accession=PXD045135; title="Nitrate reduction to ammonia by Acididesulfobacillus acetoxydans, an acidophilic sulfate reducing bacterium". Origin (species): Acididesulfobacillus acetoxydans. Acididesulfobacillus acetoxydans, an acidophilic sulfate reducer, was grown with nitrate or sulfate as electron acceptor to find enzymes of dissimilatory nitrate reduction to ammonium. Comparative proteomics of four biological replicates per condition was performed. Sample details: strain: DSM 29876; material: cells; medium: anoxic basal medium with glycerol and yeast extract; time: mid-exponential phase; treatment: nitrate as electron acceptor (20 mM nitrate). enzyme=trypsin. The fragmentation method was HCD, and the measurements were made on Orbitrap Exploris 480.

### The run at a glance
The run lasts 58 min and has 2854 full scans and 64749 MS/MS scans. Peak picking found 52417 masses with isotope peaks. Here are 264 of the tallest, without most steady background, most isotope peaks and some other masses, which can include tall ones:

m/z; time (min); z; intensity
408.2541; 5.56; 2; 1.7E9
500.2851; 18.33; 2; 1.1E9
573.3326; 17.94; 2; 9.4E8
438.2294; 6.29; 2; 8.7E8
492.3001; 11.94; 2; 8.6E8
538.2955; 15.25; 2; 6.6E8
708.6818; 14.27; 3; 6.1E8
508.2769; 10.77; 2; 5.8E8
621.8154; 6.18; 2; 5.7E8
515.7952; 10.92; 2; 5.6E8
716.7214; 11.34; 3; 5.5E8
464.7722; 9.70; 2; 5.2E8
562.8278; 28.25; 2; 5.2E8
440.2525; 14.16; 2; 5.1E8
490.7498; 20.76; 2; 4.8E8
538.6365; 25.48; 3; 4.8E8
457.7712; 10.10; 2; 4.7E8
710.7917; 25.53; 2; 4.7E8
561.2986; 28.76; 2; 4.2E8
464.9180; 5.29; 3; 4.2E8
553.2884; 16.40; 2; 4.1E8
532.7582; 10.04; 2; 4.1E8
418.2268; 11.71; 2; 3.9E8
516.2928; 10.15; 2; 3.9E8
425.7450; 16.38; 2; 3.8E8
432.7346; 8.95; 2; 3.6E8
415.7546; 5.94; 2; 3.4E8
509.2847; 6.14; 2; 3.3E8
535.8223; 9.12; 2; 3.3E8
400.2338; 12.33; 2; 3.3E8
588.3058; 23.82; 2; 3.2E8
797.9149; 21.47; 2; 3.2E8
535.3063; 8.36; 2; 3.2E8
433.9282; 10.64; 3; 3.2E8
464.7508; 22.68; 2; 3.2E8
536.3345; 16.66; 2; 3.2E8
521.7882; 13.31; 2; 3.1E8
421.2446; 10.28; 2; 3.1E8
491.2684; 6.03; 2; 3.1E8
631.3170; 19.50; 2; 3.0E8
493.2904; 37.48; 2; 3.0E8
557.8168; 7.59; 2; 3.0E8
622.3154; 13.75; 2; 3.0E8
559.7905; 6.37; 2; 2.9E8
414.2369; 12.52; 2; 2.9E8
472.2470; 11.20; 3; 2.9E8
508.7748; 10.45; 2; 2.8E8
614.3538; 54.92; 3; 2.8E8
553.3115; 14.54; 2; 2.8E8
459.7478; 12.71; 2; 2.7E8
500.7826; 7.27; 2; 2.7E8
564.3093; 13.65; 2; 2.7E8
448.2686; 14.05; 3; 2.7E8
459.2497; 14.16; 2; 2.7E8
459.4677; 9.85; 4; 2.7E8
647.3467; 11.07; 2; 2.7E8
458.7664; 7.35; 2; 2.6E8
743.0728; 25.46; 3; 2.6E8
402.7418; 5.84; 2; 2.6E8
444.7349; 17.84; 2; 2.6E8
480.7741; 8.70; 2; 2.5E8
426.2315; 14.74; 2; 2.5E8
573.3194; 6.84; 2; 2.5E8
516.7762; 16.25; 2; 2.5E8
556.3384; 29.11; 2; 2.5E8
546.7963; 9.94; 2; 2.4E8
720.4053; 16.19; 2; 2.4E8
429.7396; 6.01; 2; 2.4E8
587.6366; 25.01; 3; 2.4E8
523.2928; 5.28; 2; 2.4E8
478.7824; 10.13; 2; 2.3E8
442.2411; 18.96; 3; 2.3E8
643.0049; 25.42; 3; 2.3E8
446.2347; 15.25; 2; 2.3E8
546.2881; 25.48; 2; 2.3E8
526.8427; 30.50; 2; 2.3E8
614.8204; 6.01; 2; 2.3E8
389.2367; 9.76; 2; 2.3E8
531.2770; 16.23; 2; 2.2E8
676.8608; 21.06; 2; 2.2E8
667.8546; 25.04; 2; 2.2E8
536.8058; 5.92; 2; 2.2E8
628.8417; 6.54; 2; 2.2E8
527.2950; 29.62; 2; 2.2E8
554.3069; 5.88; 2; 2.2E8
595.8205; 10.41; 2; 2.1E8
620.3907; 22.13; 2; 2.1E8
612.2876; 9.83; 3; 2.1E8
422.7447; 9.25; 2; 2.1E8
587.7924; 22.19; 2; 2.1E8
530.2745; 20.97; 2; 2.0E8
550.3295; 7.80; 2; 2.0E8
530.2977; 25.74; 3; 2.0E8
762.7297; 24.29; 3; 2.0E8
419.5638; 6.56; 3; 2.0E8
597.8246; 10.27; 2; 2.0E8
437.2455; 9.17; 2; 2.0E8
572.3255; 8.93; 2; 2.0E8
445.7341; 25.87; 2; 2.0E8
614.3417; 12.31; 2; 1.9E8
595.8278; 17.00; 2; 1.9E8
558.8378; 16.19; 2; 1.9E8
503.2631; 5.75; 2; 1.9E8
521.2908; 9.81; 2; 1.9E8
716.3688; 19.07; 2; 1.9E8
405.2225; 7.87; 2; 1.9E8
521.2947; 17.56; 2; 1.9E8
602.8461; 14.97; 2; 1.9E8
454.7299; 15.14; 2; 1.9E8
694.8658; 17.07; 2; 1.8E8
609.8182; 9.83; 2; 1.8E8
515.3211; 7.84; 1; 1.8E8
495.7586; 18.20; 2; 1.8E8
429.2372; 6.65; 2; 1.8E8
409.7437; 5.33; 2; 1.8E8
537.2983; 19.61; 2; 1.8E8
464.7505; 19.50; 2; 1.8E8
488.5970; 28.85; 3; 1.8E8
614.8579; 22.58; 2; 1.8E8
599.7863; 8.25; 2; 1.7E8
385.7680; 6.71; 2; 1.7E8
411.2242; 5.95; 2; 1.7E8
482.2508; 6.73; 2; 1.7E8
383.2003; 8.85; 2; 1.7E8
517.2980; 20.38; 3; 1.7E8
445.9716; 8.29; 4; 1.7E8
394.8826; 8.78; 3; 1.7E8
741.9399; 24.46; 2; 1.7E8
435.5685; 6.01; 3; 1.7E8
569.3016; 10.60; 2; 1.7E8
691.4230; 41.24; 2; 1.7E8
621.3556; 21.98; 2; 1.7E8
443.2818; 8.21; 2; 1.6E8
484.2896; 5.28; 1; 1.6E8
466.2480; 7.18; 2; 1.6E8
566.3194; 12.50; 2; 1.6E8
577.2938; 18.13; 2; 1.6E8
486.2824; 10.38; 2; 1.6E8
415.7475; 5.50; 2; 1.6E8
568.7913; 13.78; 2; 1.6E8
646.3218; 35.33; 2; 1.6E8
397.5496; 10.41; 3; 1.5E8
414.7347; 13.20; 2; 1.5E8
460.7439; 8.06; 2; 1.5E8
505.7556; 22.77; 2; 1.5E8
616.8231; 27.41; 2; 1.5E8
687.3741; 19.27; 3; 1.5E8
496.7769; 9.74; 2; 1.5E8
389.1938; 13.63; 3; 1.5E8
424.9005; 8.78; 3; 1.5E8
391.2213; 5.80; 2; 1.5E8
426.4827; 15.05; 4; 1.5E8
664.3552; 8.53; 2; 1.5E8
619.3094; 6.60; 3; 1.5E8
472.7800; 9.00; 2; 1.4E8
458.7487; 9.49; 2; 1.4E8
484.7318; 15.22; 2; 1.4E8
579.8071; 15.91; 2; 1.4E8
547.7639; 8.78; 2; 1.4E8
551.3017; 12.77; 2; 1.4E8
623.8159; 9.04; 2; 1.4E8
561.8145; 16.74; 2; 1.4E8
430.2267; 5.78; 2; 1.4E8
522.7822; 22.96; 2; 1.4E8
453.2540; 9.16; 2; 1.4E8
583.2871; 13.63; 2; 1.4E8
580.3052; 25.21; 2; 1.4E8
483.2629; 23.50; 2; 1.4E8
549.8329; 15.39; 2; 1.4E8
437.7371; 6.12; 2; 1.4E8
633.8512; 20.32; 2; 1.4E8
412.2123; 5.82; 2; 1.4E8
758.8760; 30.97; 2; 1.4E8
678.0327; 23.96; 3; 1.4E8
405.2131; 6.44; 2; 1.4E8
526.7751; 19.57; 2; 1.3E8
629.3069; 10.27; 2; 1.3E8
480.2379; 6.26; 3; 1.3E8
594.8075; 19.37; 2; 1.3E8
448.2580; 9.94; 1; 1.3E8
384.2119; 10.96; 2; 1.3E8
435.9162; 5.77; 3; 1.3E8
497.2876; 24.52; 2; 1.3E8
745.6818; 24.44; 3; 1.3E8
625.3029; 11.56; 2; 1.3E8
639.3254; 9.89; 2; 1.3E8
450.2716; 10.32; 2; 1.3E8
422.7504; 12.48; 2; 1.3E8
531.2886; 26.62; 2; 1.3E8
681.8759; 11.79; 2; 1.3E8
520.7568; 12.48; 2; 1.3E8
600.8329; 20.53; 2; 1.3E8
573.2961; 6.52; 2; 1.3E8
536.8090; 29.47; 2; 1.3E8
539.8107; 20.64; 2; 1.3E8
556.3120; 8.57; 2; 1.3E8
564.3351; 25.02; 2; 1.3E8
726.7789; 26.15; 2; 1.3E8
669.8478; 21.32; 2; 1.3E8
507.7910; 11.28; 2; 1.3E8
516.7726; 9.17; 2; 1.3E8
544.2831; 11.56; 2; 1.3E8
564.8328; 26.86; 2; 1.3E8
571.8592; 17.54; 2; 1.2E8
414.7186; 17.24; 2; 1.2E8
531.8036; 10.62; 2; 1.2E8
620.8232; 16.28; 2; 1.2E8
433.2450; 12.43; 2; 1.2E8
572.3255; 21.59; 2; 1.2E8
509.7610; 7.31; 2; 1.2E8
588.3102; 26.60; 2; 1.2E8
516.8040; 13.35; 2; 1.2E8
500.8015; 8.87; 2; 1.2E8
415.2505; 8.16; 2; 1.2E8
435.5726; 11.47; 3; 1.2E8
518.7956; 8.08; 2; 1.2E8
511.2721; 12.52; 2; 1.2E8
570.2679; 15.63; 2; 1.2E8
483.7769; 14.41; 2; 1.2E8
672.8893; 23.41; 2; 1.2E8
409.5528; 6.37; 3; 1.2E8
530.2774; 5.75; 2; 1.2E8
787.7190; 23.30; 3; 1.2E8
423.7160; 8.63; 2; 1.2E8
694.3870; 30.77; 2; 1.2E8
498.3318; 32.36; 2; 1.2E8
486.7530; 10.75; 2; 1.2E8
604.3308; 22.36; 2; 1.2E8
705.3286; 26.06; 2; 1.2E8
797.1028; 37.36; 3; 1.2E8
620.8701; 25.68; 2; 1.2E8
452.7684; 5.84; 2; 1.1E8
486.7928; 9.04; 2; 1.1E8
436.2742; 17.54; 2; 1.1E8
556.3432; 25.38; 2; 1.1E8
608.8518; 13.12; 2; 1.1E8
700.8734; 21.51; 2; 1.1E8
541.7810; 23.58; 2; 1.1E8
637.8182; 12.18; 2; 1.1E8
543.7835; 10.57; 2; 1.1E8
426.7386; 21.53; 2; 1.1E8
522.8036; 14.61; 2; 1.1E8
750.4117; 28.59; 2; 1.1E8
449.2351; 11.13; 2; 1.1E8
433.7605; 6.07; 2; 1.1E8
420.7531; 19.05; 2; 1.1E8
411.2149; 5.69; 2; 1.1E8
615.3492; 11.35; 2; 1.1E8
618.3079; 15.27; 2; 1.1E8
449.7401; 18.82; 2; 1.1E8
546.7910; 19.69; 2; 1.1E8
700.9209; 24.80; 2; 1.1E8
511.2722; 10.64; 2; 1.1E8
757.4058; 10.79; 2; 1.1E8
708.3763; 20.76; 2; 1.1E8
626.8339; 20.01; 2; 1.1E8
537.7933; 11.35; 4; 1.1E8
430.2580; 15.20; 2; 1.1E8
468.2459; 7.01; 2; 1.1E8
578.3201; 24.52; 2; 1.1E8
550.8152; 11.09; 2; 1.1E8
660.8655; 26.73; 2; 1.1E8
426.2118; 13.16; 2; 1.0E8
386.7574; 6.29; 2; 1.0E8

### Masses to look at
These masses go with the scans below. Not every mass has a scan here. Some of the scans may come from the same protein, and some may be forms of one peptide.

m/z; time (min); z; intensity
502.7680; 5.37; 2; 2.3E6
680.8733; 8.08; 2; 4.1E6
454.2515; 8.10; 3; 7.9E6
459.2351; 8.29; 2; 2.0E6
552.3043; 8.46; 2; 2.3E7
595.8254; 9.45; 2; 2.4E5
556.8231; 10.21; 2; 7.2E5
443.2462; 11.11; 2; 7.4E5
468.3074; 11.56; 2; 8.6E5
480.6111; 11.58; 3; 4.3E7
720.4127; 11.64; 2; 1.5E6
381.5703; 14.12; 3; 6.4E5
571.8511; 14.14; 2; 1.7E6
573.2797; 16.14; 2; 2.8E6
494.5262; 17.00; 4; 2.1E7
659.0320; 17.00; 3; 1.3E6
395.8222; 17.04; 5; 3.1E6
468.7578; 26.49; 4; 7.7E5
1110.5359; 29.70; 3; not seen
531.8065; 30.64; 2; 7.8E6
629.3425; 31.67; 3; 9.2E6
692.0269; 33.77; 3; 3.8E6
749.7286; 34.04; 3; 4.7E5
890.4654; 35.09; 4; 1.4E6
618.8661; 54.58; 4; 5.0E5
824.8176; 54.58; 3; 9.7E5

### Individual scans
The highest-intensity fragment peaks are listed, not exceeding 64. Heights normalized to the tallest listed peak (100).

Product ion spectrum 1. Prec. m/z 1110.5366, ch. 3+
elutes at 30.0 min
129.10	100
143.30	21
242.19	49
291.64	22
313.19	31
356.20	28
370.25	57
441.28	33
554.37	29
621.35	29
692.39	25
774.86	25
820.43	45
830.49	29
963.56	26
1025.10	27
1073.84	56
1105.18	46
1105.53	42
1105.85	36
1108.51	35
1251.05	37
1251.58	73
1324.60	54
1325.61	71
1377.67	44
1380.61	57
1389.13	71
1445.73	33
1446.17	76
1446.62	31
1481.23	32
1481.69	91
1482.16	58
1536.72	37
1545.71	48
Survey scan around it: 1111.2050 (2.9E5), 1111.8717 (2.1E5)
Call: unassigned

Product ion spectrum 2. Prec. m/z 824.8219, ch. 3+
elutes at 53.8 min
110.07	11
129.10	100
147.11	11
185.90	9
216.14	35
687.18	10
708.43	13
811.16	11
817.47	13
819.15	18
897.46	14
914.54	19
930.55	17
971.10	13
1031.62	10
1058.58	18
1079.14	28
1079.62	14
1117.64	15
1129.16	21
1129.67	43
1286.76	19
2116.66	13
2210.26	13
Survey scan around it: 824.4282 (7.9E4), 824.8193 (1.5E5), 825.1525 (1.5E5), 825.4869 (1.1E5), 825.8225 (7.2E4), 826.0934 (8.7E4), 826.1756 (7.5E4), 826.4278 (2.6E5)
Call: SKTSEIIEAVKGLSVLELSELVK
Certainty: probable
Source protein: Large ribosomal subunit protein bL12 (rplL, A0A8S0WEH6)
Assigned peaks: 129.10 [y1-H2O], 147.11 [y1], 216.14 [b2], 817.47 [y7], 819.15 [p-NH3³⁺], 930.55 [y8], 1058.58 [b10], 1129.16 [y21²⁺], 1129.67 [y21²⁺ 13C], 1286.76 [y12], 2210.26 [b21-NH3]

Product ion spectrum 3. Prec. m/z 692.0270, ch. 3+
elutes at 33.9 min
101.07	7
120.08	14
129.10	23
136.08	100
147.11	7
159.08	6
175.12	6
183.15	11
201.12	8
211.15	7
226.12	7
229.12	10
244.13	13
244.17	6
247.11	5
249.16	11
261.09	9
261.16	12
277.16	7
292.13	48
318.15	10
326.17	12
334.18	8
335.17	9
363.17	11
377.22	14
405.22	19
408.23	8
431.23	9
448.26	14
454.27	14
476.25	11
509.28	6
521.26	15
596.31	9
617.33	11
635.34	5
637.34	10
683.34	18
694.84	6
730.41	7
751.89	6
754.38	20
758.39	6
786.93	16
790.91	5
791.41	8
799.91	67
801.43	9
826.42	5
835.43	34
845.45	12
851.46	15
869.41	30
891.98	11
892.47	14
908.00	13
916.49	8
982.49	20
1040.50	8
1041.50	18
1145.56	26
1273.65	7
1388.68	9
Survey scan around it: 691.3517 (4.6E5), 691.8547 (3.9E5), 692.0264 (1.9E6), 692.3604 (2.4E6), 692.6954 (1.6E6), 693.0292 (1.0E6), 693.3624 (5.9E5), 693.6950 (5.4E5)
Call: AGYLAPLDKYLDASSTFNK
Certainty: confident
Source protein: Family 1 extracellular solute-binding protein (DEACI_1562, A0A8S0W7L6)
Assigned peaks: 101.07 [a2], 120.08 [immonium F], 129.10 [y1-H2O], 136.08 [immonium Y], 147.11 [y1], 159.08 [internal-AS], 183.15 [internal-PL-CO], 201.12 [internal-LD-CO], 211.15 [internal-PL], 229.12 [internal-LD], 244.13 [y2-NH3], 249.16 [internal-YL-CO], 261.16 [y2], 277.16 [internal-YL], 292.13 [b3], 326.17 [internal-PLD], 334.18 [internal-GYL], 363.17 [internal-TFN], 377.22 [a4], 405.22 [b4], 408.23 [y3], 448.26 [a5], 454.27 [internal-PLDK], 476.25 [b5], 509.28 [y4], 596.31 [y5], 617.33 [internal-PLDKY], 683.34 [y6], 694.84 [y12²⁺], 754.38 [y7], 790.91 [y14-H2O²⁺], 791.41 [y14-NH3²⁺], 799.91 [y14²⁺], 826.42 [y15-H2O²⁺], 835.43 [y15²⁺], 869.41 [y8], 891.98 [y16²⁺], 892.47 [y16²⁺ 13C], 982.49 [y9], 1145.56 [y10], 1273.65 [y11], 1388.68 [y12]

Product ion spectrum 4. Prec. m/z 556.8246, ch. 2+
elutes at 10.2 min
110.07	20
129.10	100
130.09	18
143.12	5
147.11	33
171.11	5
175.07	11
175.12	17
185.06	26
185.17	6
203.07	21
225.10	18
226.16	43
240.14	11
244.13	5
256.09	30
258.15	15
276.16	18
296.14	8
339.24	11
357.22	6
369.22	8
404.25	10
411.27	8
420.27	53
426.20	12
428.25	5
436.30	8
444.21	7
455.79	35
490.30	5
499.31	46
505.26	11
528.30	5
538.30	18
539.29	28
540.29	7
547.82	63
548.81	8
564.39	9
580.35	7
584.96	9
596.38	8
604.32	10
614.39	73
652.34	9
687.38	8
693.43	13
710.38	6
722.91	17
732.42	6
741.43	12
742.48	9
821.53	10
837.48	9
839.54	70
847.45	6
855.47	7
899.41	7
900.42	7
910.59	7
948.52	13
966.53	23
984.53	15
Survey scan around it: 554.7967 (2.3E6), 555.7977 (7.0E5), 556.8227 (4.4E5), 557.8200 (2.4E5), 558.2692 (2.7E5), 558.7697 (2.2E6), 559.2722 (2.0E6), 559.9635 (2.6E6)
Call: DSAPKPIKEK
Certainty: confident
Source protein: Large ribosomal subunit protein bL12 (rplL, A0A8S0WEH6)
Assigned peaks: 129.10 [y1-H2O], 130.09 [y1-NH3], 147.11 [y1], 175.07 [a2], 185.06 [b2-H2O], 203.07 [b2], 226.16 [internal-PK], 256.09 [b3-H2O], 258.15 [y2-H2O], 276.16 [y2], 339.24 [internal-KPI], 404.25 [y3], 411.27 [y7-H2O²⁺], 420.27 [y7²⁺], 436.30 [internal-PKPI], 455.79 [y8²⁺], 490.30 [y9-H2O²⁺], 499.31 [y9²⁺], 547.82 [p-H2O²⁺], 564.39 [internal-PKPIK], 596.38 [y5-H2O], 614.39 [y5], 693.43 [internal-PKPIKE], 742.48 [y6], 821.53 [y7-H2O], 837.48 [b8], 839.54 [y7], 910.59 [y8], 948.52 [b9-H2O], 966.53 [b9]

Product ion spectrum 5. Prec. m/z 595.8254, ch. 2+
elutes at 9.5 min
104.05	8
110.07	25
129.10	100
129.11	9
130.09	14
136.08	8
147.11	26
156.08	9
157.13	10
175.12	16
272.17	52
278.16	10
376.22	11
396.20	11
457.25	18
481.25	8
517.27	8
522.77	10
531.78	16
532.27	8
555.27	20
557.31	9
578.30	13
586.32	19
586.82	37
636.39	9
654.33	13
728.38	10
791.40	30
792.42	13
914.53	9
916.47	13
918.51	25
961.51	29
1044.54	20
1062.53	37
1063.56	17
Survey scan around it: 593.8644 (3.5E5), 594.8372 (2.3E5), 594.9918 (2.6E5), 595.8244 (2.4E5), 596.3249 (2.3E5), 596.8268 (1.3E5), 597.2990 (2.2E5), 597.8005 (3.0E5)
Call: KTGIHVNYMK
Certainty: confident
Source protein: Family 1 extracellular solute-binding protein (DEACI_1562, A0A8S0W7L6)
Assigned peaks: 104.05 [immonium M], 110.07 [immonium H], 129.10 [y1-H2O], 130.09 [y1-NH3], 136.08 [immonium Y], 147.11 [y1], 278.16 [y2], 396.20 [y6²⁺], 457.25 [b8²⁺], 481.25 [y8²⁺], 522.77 [b9²⁺], 531.78 [y9²⁺], 555.27 [y4], 586.82 [p-H2O²⁺], 636.39 [b6], 654.33 [y5], 791.40 [y6], 961.51 [y8], 1044.54 [b9], 1062.53 [y9]

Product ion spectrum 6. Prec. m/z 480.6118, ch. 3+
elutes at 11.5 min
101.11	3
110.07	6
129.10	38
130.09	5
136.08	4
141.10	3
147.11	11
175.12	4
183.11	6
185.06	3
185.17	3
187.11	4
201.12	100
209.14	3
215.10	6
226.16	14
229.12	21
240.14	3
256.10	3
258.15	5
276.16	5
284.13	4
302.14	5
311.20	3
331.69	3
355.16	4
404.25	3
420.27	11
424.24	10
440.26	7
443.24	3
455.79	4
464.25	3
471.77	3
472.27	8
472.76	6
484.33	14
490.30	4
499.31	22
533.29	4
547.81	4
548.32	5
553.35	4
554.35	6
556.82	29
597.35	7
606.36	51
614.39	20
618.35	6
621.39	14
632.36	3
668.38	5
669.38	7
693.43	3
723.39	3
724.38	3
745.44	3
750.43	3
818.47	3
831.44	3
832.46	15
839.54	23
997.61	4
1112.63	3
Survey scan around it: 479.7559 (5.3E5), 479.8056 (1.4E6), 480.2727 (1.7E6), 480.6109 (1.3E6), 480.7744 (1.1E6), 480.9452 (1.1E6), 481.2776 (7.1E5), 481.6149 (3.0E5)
Relative to scan 4, the neutral mass is about 327.18 Da heavier. Shared peaks include that scan's y1, y2, y3, y5, y7, y7²⁺, y8²⁺ and y9²⁺.
Call: DLVDSAPKPIKEK
Certainty: confident
Source protein: Large ribosomal subunit protein bL12 (rplL, A0A8S0WEH6)
Assigned peaks: 101.11 [immonium K], 129.10 [y1-H2O], 130.09 [y1-NH3], 147.11 [y1], 187.11 [internal-VD-CO], 201.12 [a2], 215.10 [internal-VD], 226.16 [internal-PK], 229.12 [b2], 258.15 [y2-H2O], 276.16 [y2], 284.13 [internal-VDS-H2O], 302.14 [internal-VDS], 404.25 [y3], 420.27 [y7²⁺], 455.79 [y8²⁺], 490.30 [y9-H2O²⁺], 499.31 [y9²⁺], 547.81 [y10-H2O²⁺], 548.32 [y10-H2O²⁺ 13C], 556.82 [y10²⁺], 606.36 [y11²⁺], 614.39 [y5], 693.43 [internal-PKPIKE], 839.54 [y7], 997.61 [y9], 1112.63 [y10]

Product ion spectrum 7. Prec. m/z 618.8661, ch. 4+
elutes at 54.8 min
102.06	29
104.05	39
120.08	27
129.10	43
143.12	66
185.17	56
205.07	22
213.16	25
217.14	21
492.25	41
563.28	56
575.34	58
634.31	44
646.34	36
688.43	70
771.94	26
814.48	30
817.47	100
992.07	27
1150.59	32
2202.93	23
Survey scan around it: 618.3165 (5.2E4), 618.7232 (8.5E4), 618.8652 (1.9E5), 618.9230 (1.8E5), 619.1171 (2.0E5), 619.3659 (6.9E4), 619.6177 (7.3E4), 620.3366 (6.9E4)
Call: SKTSEIIEAVKGLSVLELSELVK
Certainty: possible
Source protein: Large ribosomal subunit protein bL12 (rplL, A0A8S0WEH6), if the peptide is right
Assigned peaks: 102.06 [immonium E], 129.10 [y1-H2O], 575.34 [y5], 646.34 [b6], 688.43 [y6], 771.94 [b15²⁺], 817.47 [y7]

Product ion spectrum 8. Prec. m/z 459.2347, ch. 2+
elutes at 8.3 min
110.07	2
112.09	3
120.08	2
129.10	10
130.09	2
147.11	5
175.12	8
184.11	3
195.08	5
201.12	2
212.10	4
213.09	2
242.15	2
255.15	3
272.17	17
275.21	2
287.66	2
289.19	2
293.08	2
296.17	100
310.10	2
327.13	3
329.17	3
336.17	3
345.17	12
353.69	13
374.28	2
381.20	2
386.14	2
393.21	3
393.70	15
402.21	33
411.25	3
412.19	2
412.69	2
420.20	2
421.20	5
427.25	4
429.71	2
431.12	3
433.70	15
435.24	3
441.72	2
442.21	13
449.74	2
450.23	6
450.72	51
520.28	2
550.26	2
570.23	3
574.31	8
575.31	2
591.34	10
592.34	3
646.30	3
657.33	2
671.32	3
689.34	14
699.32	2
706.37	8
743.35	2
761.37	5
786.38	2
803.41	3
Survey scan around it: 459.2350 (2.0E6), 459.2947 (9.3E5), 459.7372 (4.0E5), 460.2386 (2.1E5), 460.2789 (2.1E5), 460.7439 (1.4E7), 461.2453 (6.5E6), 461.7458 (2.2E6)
Call: NPDYRPR
Certainty: probable
Source protein: Family 1 extracellular solute-binding protein (DEACI_1562, A0A8S0W7L6)
Assigned peaks: 112.09 [immonium R-NH3], 175.12 [y1], 184.11 [a2], 195.08 [b2-NH3], 212.10 [b2], 213.09 [internal-PD], 255.15 [y2-NH3], 272.17 [y2], 287.66 [y4-NH3²⁺], 296.17 [y4²⁺], 310.10 [b3-NH3], 327.13 [b3], 345.17 [y5-NH3²⁺], 353.69 [y5²⁺], 393.21 [y6-H2O²⁺], 393.70 [y6-NH3²⁺], 402.21 [y6²⁺], 411.25 [y3-NH3], 450.23 [p-H2O²⁺], 450.72 [p-NH3²⁺], 574.31 [y4-NH3], 591.34 [y4], 646.30 [b5], 689.34 [y5-NH3], 706.37 [y5], 743.35 [b6]

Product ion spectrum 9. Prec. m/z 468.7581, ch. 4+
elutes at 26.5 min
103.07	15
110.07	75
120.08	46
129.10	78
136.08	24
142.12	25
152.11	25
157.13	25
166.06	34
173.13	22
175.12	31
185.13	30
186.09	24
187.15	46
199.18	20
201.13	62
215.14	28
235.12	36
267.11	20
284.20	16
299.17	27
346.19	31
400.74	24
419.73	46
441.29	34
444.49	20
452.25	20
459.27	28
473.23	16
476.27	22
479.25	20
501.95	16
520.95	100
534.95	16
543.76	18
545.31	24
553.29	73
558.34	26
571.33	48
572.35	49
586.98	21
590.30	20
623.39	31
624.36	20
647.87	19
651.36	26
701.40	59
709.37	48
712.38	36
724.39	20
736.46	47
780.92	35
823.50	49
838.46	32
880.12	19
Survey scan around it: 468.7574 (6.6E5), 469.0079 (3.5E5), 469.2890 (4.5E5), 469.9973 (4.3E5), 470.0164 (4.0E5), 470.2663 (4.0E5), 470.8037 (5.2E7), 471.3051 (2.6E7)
Call: LTPHETLELHELLGNR
Certainty: confident
Source protein: Uncharacterized protein (DEACI_0532, A0A8S0X3Q8)
Assigned peaks: 110.07 [immonium H], 175.12 [y1], 187.15 [a2], 215.14 [b2], 235.12 [internal-PH], 267.11 [internal-HE], 284.20 [a3], 346.19 [y3], 419.73 [y7²⁺], 459.27 [y4], 476.27 [y8²⁺], 520.95 [y13³⁺], 553.29 [y14³⁺], 572.35 [y5], 586.98 [y15³⁺], 647.87 [y11²⁺], 701.40 [y6], 712.38 [y12²⁺], 780.92 [y13²⁺], 838.46 [y7]

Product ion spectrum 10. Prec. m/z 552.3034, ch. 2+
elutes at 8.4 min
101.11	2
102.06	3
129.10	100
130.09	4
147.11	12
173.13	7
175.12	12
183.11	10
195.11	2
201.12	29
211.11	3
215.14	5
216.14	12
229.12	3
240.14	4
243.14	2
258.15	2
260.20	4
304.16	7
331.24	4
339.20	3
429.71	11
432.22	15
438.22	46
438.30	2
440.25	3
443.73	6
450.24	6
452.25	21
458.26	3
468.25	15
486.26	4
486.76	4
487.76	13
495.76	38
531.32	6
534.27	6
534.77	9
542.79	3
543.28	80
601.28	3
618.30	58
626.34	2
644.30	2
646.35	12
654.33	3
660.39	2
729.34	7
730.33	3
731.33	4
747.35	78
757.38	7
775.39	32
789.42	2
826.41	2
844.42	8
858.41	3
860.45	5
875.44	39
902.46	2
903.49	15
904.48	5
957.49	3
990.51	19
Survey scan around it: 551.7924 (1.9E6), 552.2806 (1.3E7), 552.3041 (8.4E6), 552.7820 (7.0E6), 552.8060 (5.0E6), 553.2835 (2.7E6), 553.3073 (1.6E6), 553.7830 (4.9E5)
Call: ISKEDAEALK
Certainty: confident
Source protein: Large ribosomal subunit protein bL12 (rplL, A0A8S0WEH6)
Assigned peaks: 101.11 [immonium K], 102.06 [immonium E], 129.10 [y1-H2O], 130.09 [y1-NH3], 147.11 [y1], 173.13 [a2], 183.11 [b2-H2O], 201.12 [b2], 260.20 [y2], 331.24 [y3], 440.25 [b4-H2O], 443.73 [y8-NH3²⁺], 452.25 [y8²⁺], 458.26 [b4], 486.76 [y9-H2O²⁺], 495.76 [y9²⁺], 531.32 [y5], 646.35 [y6], 757.38 [y7-H2O], 775.39 [y7], 844.42 [b8], 903.49 [y8], 957.49 [b9], 990.51 [y9]
Probably co-isolated: EVKEWQER (2+), giving 175.12 [y1], 229.12 [b2], 304.16 [y2], 432.22 [y3], 486.26 [b4], 618.30 [y4], 747.35 [y5], 875.44 [y6]

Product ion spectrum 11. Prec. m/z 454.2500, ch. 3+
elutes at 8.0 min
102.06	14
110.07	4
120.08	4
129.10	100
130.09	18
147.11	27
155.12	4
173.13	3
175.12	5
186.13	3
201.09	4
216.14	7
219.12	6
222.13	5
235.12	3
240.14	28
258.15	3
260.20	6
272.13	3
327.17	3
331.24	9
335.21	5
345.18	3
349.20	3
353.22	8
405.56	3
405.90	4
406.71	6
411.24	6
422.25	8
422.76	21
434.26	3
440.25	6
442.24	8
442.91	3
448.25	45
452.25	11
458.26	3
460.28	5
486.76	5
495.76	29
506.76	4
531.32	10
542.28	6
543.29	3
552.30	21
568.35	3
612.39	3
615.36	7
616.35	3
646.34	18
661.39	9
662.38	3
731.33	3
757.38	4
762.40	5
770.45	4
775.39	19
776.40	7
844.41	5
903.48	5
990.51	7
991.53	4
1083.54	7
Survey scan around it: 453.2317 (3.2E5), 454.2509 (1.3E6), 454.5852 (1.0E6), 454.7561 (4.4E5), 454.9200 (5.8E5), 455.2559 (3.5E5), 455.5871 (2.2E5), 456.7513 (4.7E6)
Relative to scan 10, the neutral mass is about 257.14 Da heavier. Recurring here: that scan's y3, y5, y6, y7, y8, y8²⁺, y9 and y9²⁺. Moved by the same mass: scan 10's b2 to 458.26 (b4 here).
Call: EKISKEDAEALK
Certainty: confident
Source protein: Large ribosomal subunit protein bL12 (rplL, A0A8S0WEH6)
Assigned peaks: 102.06 [a1], 129.10 [y1-H2O], 130.09 [y1-NH3], 147.11 [y1], 201.09 [internal-AE], 216.14 [internal-SK], 240.14 [b2-H2O], 258.15 [b2], 260.20 [y2], 272.13 [internal-AEA], 331.24 [y3], 349.20 [b6-H2O²⁺], 353.22 [b3-H2O], 406.71 [b7-H2O²⁺], 411.24 [y11³⁺], 440.25 [b4-H2O], 448.25 [p-H2O³⁺], 452.25 [y8²⁺], 458.26 [b4], 460.28 [y4], 486.76 [y9-H2O²⁺], 495.76 [y9²⁺], 506.76 [b9-H2O²⁺], 531.32 [y5], 542.28 [b10-H2O²⁺], 552.30 [y10²⁺], 568.35 [b5-H2O], 616.35 [y11²⁺], 646.34 [y6], 757.38 [y7-H2O], 775.39 [y7], 903.48 [y8], 990.51 [y9], 1083.54 [b10-H2O]

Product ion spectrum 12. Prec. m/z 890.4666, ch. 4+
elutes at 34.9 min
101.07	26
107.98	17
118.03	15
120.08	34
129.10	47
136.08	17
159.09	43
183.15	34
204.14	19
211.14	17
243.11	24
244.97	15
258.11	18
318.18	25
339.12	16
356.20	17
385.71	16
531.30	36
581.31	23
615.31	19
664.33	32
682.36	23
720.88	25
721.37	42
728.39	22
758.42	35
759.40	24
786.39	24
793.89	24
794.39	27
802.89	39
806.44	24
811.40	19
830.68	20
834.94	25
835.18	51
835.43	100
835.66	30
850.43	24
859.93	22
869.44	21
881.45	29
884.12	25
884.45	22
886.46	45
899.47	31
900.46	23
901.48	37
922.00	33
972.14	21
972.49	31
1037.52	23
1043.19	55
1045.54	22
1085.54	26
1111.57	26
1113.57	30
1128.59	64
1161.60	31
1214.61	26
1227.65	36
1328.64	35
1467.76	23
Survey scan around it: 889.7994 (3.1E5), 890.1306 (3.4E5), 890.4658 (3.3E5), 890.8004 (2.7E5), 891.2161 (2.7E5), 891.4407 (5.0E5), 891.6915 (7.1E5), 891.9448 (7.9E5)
Call: unknown

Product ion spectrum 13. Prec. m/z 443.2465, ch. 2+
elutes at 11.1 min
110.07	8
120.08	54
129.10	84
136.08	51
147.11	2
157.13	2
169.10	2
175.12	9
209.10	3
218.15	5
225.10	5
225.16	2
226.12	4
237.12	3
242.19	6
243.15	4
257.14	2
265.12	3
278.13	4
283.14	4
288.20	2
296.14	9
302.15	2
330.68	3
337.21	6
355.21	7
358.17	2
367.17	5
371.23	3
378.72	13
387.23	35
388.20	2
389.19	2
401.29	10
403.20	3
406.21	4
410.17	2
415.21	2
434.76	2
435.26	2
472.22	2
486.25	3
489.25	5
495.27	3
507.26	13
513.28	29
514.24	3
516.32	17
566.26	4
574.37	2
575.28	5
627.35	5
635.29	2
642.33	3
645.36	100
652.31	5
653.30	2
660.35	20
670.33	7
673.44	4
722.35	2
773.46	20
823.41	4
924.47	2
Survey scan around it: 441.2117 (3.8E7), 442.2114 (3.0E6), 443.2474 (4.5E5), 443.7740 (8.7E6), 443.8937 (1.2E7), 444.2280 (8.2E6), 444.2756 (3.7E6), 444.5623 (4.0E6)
Call: unassigned
Some peaks fit a peptide that may have been co-isolated: LKEDLIR (2+), giving 175.12 [y1], 242.19 [b2], 288.20 [y2], 401.29 [y3], 486.25 [b4], 516.32 [y4], 645.36 [y5], 773.46 [y6]

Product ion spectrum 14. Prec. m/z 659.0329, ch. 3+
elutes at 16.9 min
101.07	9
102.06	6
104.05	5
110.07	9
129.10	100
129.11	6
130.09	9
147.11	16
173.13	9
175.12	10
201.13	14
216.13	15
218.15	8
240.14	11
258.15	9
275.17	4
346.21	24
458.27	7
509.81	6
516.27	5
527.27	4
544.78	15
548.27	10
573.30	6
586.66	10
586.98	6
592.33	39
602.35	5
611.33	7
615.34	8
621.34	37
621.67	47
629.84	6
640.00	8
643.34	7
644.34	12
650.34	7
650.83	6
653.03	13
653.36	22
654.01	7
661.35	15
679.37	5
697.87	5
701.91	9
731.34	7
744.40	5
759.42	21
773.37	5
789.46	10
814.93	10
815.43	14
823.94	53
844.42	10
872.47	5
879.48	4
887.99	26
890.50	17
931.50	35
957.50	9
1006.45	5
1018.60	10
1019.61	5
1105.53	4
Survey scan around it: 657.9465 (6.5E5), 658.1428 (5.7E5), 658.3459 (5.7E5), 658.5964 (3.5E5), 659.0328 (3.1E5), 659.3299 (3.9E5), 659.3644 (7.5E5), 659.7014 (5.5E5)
Relative to scan 10, this peptide measures about 871.48 Da heavier. Shared peaks include scan 10's b2, b4, b8, b9 and y1. Shifted by that mass, divided by the ion's charge: scan 10's y8²⁺ to 887.99 (y17²⁺ here), y9²⁺ to 931.50 (y18²⁺ here).
Call: ISKEDAEALKTKLSDAGAK
Certainty: confident
Source protein: Large ribosomal subunit protein bL12 (rplL, A0A8S0WEH6)
Assigned peaks: 102.06 [immonium E], 129.10 [y1-H2O], 130.09 [y1-NH3], 147.11 [y1], 173.13 [a2], 201.13 [b2], 216.13 [internal-SK], 218.15 [y2], 258.15 [y3-NH3], 275.17 [y3], 346.21 [y4], 458.27 [b4], 509.81 [y10²⁺], 548.27 [y6], 573.30 [b5], 592.33 [y17³⁺], 621.34 [y18³⁺], 621.67 [y18³⁺ 13C], 643.34 [y7-H2O], 644.34 [b6], 653.03 [p-H2O³⁺], 653.36 [p-NH3³⁺], 661.35 [y7], 701.91 [y14²⁺], 759.42 [y15²⁺], 773.37 [b7], 789.46 [y8], 814.93 [y16-H2O²⁺], 815.43 [b15²⁺], 823.94 [y16²⁺], 844.42 [b8], 872.47 [y9-H2O], 879.48 [b17²⁺], 887.99 [y17²⁺], 890.50 [y9], 931.50 [y18²⁺], 957.50 [b9], 1018.60 [y10]

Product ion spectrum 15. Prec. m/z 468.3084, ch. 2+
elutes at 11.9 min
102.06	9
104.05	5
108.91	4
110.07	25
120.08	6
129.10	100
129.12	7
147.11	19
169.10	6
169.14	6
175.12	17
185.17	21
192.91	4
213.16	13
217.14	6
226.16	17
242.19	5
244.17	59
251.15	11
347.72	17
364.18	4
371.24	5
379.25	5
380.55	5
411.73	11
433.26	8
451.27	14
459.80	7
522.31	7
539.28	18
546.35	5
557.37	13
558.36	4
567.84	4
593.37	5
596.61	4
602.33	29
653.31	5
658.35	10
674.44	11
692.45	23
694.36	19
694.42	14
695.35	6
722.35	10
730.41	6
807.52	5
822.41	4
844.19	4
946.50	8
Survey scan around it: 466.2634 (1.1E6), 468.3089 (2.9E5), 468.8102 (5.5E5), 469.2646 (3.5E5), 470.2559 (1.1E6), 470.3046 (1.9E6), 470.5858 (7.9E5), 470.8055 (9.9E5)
Call: KLHLTVPK
Certainty: confident
Source protein: Family 1 extracellular solute-binding protein (DEACI_1562, A0A8S0W7L6)
Assigned peaks: 110.07 [immonium H], 129.10 [y1-H2O], 147.11 [y1], 226.16 [y2-H2O], 242.19 [b2], 244.17 [y2], 347.72 [y6²⁺], 379.25 [b3], 451.27 [internal-HLTV], 459.80 [p-NH3²⁺], 557.37 [y5], 593.37 [b5], 674.44 [b6-H2O], 692.45 [b6], 694.42 [y6], 807.52 [y7]

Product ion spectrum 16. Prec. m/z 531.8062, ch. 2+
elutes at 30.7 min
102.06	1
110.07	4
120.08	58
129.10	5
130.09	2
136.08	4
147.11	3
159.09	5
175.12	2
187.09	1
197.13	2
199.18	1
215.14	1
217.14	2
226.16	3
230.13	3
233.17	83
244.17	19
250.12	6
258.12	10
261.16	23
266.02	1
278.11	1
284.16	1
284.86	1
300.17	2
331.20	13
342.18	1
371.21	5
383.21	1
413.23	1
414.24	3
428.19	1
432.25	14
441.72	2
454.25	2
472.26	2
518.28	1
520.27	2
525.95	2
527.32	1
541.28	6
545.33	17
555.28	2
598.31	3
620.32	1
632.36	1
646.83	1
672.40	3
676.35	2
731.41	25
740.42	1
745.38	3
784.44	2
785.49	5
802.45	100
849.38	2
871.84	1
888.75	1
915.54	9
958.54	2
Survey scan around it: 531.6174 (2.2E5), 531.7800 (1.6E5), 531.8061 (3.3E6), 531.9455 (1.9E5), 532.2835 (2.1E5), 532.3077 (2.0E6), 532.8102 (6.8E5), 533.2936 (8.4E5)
Call: FIAWLTSPK
Certainty: confident
Source protein: Family 1 extracellular solute-binding protein (DEACI_1562, A0A8S0W7L6)
Assigned peaks: 120.08 [immonium F], 129.10 [y1-H2O], 130.09 [y1-NH3], 147.11 [y1], 159.09 [immonium W], 197.13 [internal-LT-H2O], 215.14 [internal-LT], 226.16 [y2-H2O], 230.13 [internal-AW-CO], 233.17 [a2], 244.17 [y2], 258.12 [internal-AW], 261.16 [b2], 300.17 [internal-WL], 331.20 [y3], 371.21 [internal-IAW], 414.24 [y4-H2O], 432.25 [y4], 472.26 [internal-AWLT], 518.28 [b4], 527.32 [y5-H2O], 545.33 [y5], 731.41 [y6], 784.44 [y7-H2O], 802.45 [y7], 915.54 [y8]

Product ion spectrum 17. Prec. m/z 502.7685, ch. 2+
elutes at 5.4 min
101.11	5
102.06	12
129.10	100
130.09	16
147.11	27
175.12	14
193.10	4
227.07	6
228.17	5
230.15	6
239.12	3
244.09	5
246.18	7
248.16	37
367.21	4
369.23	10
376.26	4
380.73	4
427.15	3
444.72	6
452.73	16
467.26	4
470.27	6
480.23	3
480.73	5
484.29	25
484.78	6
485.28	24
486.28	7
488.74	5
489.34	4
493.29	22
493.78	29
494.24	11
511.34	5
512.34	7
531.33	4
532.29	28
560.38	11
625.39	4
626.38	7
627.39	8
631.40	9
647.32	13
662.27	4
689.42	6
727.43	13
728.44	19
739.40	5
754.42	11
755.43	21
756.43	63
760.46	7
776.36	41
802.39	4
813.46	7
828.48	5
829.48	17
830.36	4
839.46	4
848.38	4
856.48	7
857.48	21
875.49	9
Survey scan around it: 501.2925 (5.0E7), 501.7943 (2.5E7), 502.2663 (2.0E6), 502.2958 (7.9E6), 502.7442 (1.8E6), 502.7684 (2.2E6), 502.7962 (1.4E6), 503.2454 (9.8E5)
Call: EDAEALKTK
Certainty: confident
Source protein: Large ribosomal subunit protein bL12 (rplL, A0A8S0WEH6)
Assigned peaks: 101.11 [immonium K], 102.06 [a1], 129.10 [y1-H2O], 130.09 [y1-NH3], 147.11 [y1], 227.07 [b2-H2O], 230.15 [y2-H2O], 248.16 [y2], 376.26 [y3], 380.73 [y7²⁺], 427.15 [b4-H2O], 489.34 [y4], 560.38 [y5], 689.42 [y6], 760.46 [y7], 857.48 [y8-H2O], 875.49 [y8]
Probably co-isolated: VKEDYPPR (2+), giving 175.12 [y1], 228.17 [b2], 369.23 [y3], 532.29 [y4], 647.32 [y5], 776.36 [y6]

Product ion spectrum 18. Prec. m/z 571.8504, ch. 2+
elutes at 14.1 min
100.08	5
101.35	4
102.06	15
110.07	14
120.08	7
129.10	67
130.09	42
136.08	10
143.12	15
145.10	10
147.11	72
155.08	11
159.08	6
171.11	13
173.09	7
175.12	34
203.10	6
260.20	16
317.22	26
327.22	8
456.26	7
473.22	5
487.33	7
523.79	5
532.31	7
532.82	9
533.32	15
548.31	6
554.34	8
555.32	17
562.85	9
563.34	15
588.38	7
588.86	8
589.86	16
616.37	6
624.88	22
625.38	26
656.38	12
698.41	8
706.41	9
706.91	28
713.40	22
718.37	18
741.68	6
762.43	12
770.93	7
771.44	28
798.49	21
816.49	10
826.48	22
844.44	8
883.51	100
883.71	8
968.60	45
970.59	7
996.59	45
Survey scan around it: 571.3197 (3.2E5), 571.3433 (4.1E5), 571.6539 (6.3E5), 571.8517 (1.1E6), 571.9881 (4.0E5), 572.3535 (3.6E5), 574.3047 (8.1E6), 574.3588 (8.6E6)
Call: AVREVTGLGLK
Certainty: confident
Source protein: Large ribosomal subunit protein bL12 (rplL, A0A8S0WEH6)
Assigned peaks: 102.06 [immonium E], 129.10 [y1-H2O], 130.09 [y1-NH3], 143.12 [a2], 147.11 [y1], 159.08 [internal-TG], 171.11 [b2], 260.20 [y2], 317.22 [y3], 327.22 [b3], 456.26 [b4], 487.33 [y5], 562.85 [p-H2O²⁺], 563.34 [p-NH3²⁺], 588.38 [y6], 656.38 [b6], 713.40 [b7], 798.49 [a8], 816.49 [y8], 826.48 [b8], 883.51 [b9], 968.60 [a10], 996.59 [b10]

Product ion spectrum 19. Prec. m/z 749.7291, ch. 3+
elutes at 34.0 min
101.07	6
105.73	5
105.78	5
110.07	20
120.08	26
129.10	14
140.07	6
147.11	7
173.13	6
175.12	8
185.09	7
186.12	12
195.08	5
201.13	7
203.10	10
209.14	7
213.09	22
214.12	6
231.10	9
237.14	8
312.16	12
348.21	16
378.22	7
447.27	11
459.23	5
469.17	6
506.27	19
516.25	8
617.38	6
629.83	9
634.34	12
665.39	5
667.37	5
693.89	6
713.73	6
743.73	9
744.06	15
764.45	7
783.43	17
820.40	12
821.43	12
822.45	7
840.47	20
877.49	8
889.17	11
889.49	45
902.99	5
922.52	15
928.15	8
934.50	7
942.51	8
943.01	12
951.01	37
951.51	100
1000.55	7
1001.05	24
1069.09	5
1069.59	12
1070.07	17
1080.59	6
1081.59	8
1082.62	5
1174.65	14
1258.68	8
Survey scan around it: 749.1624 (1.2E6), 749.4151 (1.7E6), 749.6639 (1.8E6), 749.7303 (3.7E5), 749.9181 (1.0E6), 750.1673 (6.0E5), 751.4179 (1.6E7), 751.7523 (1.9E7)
Call: QGANDYLVKPFHFEELLAR
Certainty: possible
Source protein: Stage 0 sporulation protein A homolog (DEACI_1649, A0A8S0XBA9), if the peptide is right
Assigned peaks: 101.07 [a1], 110.07 [immonium H], 120.08 [immonium F], 175.12 [y1], 469.17 [b5-NH3], 629.83 [y10²⁺], 693.89 [y11²⁺], 743.73 [p-H2O³⁺], 744.06 [p-NH3³⁺], 877.49 [y7]

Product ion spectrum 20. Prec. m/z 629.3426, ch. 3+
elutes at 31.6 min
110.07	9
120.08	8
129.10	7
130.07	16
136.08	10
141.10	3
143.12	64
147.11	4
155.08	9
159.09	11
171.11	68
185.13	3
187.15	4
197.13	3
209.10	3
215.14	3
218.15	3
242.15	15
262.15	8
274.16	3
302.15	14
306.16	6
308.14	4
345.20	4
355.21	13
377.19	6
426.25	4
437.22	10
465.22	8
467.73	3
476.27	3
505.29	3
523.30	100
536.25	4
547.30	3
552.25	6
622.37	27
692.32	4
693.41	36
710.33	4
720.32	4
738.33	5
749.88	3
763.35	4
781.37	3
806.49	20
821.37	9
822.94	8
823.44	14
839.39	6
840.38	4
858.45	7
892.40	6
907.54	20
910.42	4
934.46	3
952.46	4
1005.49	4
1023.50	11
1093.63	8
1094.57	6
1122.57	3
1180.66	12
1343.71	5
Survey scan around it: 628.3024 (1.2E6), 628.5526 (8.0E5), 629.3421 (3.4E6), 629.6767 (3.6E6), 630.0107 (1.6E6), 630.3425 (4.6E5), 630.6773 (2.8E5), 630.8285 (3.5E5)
Call: AVAPGFYSWTLAVPAHAK
Certainty: confident
Source protein: Family 1 extracellular solute-binding protein (DEACI_1562, A0A8S0W7L6)
Assigned peaks: 110.07 [immonium H], 120.08 [immonium F], 129.10 [y1-H2O], 136.08 [immonium Y], 143.12 [a2], 147.11 [y1], 155.08 [internal-PG], 159.09 [immonium W], 171.11 [b2], 185.13 [internal-LA], 187.15 [internal-TL-CO], 197.13 [internal-VP], 209.10 [internal-AH], 215.14 [internal-TL], 218.15 [y2], 242.15 [b3], 262.15 [y5²⁺], 302.15 [internal-PGF], 306.16 [internal-PAH], 355.21 [y3], 426.25 [y4], 465.22 [internal-PGFY], 523.30 [y5], 552.25 [internal-PGFYS], 622.37 [y6], 693.41 [y7], 738.33 [internal-PGFYSW], 806.49 [y8], 822.94 [y15²⁺], 823.44 [y15²⁺ 13C], 858.45 [y16²⁺], 907.54 [y9], 1093.63 [y10], 1180.66 [y11], 1343.71 [y12]

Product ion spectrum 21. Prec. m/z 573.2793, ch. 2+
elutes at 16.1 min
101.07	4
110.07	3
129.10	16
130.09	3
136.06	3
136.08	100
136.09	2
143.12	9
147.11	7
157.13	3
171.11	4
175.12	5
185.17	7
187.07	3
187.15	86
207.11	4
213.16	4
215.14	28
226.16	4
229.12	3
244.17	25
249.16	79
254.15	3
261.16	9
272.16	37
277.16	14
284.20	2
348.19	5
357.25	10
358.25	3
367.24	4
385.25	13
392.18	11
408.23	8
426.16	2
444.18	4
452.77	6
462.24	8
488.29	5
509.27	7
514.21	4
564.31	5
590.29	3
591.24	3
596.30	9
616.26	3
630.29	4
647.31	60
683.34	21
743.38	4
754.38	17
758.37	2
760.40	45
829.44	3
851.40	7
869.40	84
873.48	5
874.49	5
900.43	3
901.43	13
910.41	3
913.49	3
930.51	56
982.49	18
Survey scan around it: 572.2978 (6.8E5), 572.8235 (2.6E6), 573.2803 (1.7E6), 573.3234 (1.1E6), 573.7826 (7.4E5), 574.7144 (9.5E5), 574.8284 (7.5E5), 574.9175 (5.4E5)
Compared with scan 3, this peptide measures about 928.52 Da lighter. Shared peaks include that scan's y2, y3, y4, y5, y6, y7, y8 and y9.
Call: YLDASSTFNK
Certainty: confident
Source protein: Family 1 extracellular solute-binding protein (DEACI_1562, A0A8S0W7L6)
Assigned peaks: 129.10 [y1-H2O], 130.09 [y1-NH3], 136.08 [immonium Y], 147.11 [y1], 187.07 [internal-DA], 229.12 [internal-LD], 249.16 [a2], 261.16 [y2], 277.16 [b2], 392.18 [b3], 408.23 [y3], 509.27 [y4], 596.30 [y5], 683.34 [y6], 754.38 [y7], 851.40 [y8-H2O], 869.40 [y8], 982.49 [y9]

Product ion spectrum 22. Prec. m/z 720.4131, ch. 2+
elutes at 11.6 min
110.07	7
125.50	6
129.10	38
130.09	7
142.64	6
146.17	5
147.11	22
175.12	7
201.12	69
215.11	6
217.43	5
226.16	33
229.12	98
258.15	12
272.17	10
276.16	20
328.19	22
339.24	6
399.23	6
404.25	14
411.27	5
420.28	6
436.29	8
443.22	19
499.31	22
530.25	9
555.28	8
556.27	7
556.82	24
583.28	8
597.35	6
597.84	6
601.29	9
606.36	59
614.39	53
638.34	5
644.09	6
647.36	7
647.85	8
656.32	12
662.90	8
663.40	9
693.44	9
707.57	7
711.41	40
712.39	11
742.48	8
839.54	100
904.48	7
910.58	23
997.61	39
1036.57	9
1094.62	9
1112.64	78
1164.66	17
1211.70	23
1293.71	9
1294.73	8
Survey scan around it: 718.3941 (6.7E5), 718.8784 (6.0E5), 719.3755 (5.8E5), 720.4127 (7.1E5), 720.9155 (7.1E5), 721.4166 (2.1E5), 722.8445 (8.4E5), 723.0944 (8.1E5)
The same neutral mass as scan 6, at another charge and at about the same time. The peaks in common include that scan's y5, y7, y7²⁺, y9, y9²⁺, y10, y10²⁺ and y11²⁺.
Call: DLVDSAPKPIKEK
Certainty: confident
Source protein: Large ribosomal subunit protein bL12 (rplL, A0A8S0WEH6)
Assigned peaks: 129.10 [y1-H2O], 130.09 [y1-NH3], 147.11 [y1], 201.12 [a2], 215.11 [internal-VD], 226.16 [internal-PK], 229.12 [b2], 258.15 [y2-H2O], 276.16 [y2], 328.19 [b3], 339.24 [internal-KPI], 404.25 [y3], 411.27 [y7-H2O²⁺], 420.28 [y7²⁺], 436.29 [internal-PKPI], 443.22 [b4], 499.31 [y9²⁺], 530.25 [b5], 556.82 [y10²⁺], 583.28 [b6-H2O], 597.35 [y11-H2O²⁺], 597.84 [y11-NH3²⁺], 601.29 [b6], 606.36 [y11²⁺], 614.39 [y5], 638.34 [b12-H2O²⁺], 647.36 [b12²⁺], 647.85 [b12²⁺ 13C], 662.90 [y12²⁺], 663.40 [y12²⁺ 13C], 711.41 [p-H2O²⁺], 742.48 [y6], 839.54 [y7], 910.58 [y8], 997.61 [y9], 1036.57 [b10], 1094.62 [y10-H2O], 1112.64 [y10], 1164.66 [b11], 1211.70 [y11], 1293.71 [b12]

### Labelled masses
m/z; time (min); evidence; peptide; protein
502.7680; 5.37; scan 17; EDAEALKTK; rplL
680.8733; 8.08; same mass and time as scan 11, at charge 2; EKISKEDAEALK; rplL
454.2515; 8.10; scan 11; EKISKEDAEALK; rplL
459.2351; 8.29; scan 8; NPDYRPR; Family 1 extracellular solute-binding protein (A0A8S0W7L6)
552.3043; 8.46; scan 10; ISKEDAEALK; rplL
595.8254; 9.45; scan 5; KTGIHVNYMK; Family 1 extracellular solute-binding protein (A0A8S0W7L6)
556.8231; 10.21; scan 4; DSAPKPIKEK; rplL
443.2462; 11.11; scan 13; no label; -
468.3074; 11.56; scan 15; KLHLTVPK; Family 1 extracellular solute-binding protein (A0A8S0W7L6)
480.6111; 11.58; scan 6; DLVDSAPKPIKEK; rplL
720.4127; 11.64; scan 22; DLVDSAPKPIKEK; rplL
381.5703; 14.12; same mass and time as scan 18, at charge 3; AVREVTGLGLK; rplL
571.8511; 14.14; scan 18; AVREVTGLGLK; rplL
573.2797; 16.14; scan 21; YLDASSTFNK; Family 1 extracellular solute-binding protein (A0A8S0W7L6)
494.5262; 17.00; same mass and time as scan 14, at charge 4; ISKEDAEALKTKLSDAGAK; rplL
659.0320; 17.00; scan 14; ISKEDAEALKTKLSDAGAK; rplL
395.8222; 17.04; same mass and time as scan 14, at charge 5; ISKEDAEALKTKLSDAGAK; rplL
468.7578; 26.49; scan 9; LTPHETLELHELLGNR; Uncharacterized protein (A0A8S0X3Q8)
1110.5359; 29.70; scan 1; no label; -
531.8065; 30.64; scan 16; FIAWLTSPK; Family 1 extracellular solute-binding protein (A0A8S0W7L6)
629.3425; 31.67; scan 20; AVAPGFYSWTLAVPAHAK; Family 1 extracellular solute-binding protein (A0A8S0W7L6)
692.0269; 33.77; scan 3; AGYLAPLDKYLDASSTFNK; Family 1 extracellular solute-binding protein (A0A8S0W7L6)
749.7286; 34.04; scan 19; QGANDYLVKPFHFEELLAR (uncertain); Stage 0 sporulation protein A homolog (A0A8S0XBA9), if the peptide is right
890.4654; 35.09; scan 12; no label; -
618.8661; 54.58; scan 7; SKTSEIIEAVKGLSVLELSELVK (uncertain); rplL, if the peptide is right
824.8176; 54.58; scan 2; SKTSEIIEAVKGLSVLELSELVK; rplL

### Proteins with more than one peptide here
- Scans 2, 4, 6, 10, 11, 14, 17, 18 and 22: 8 peptides of Large ribosomal subunit protein bL12 (rplL, A0A8S0WEH6). These scans cover residues 2-24, 77-87 and 91-122 of its 126 residues. Scan 7 may belong here too.
- Scans 3, 5, 8, 15, 16, 20 and 21: 7 peptides of Family 1 extracellular solute-binding protein (DEACI_1562, A0A8S0W7L6). These scans cover residues 69-78, 115-133, 171-178, 312-329, 337-345 and 386-392 of its 435 residues.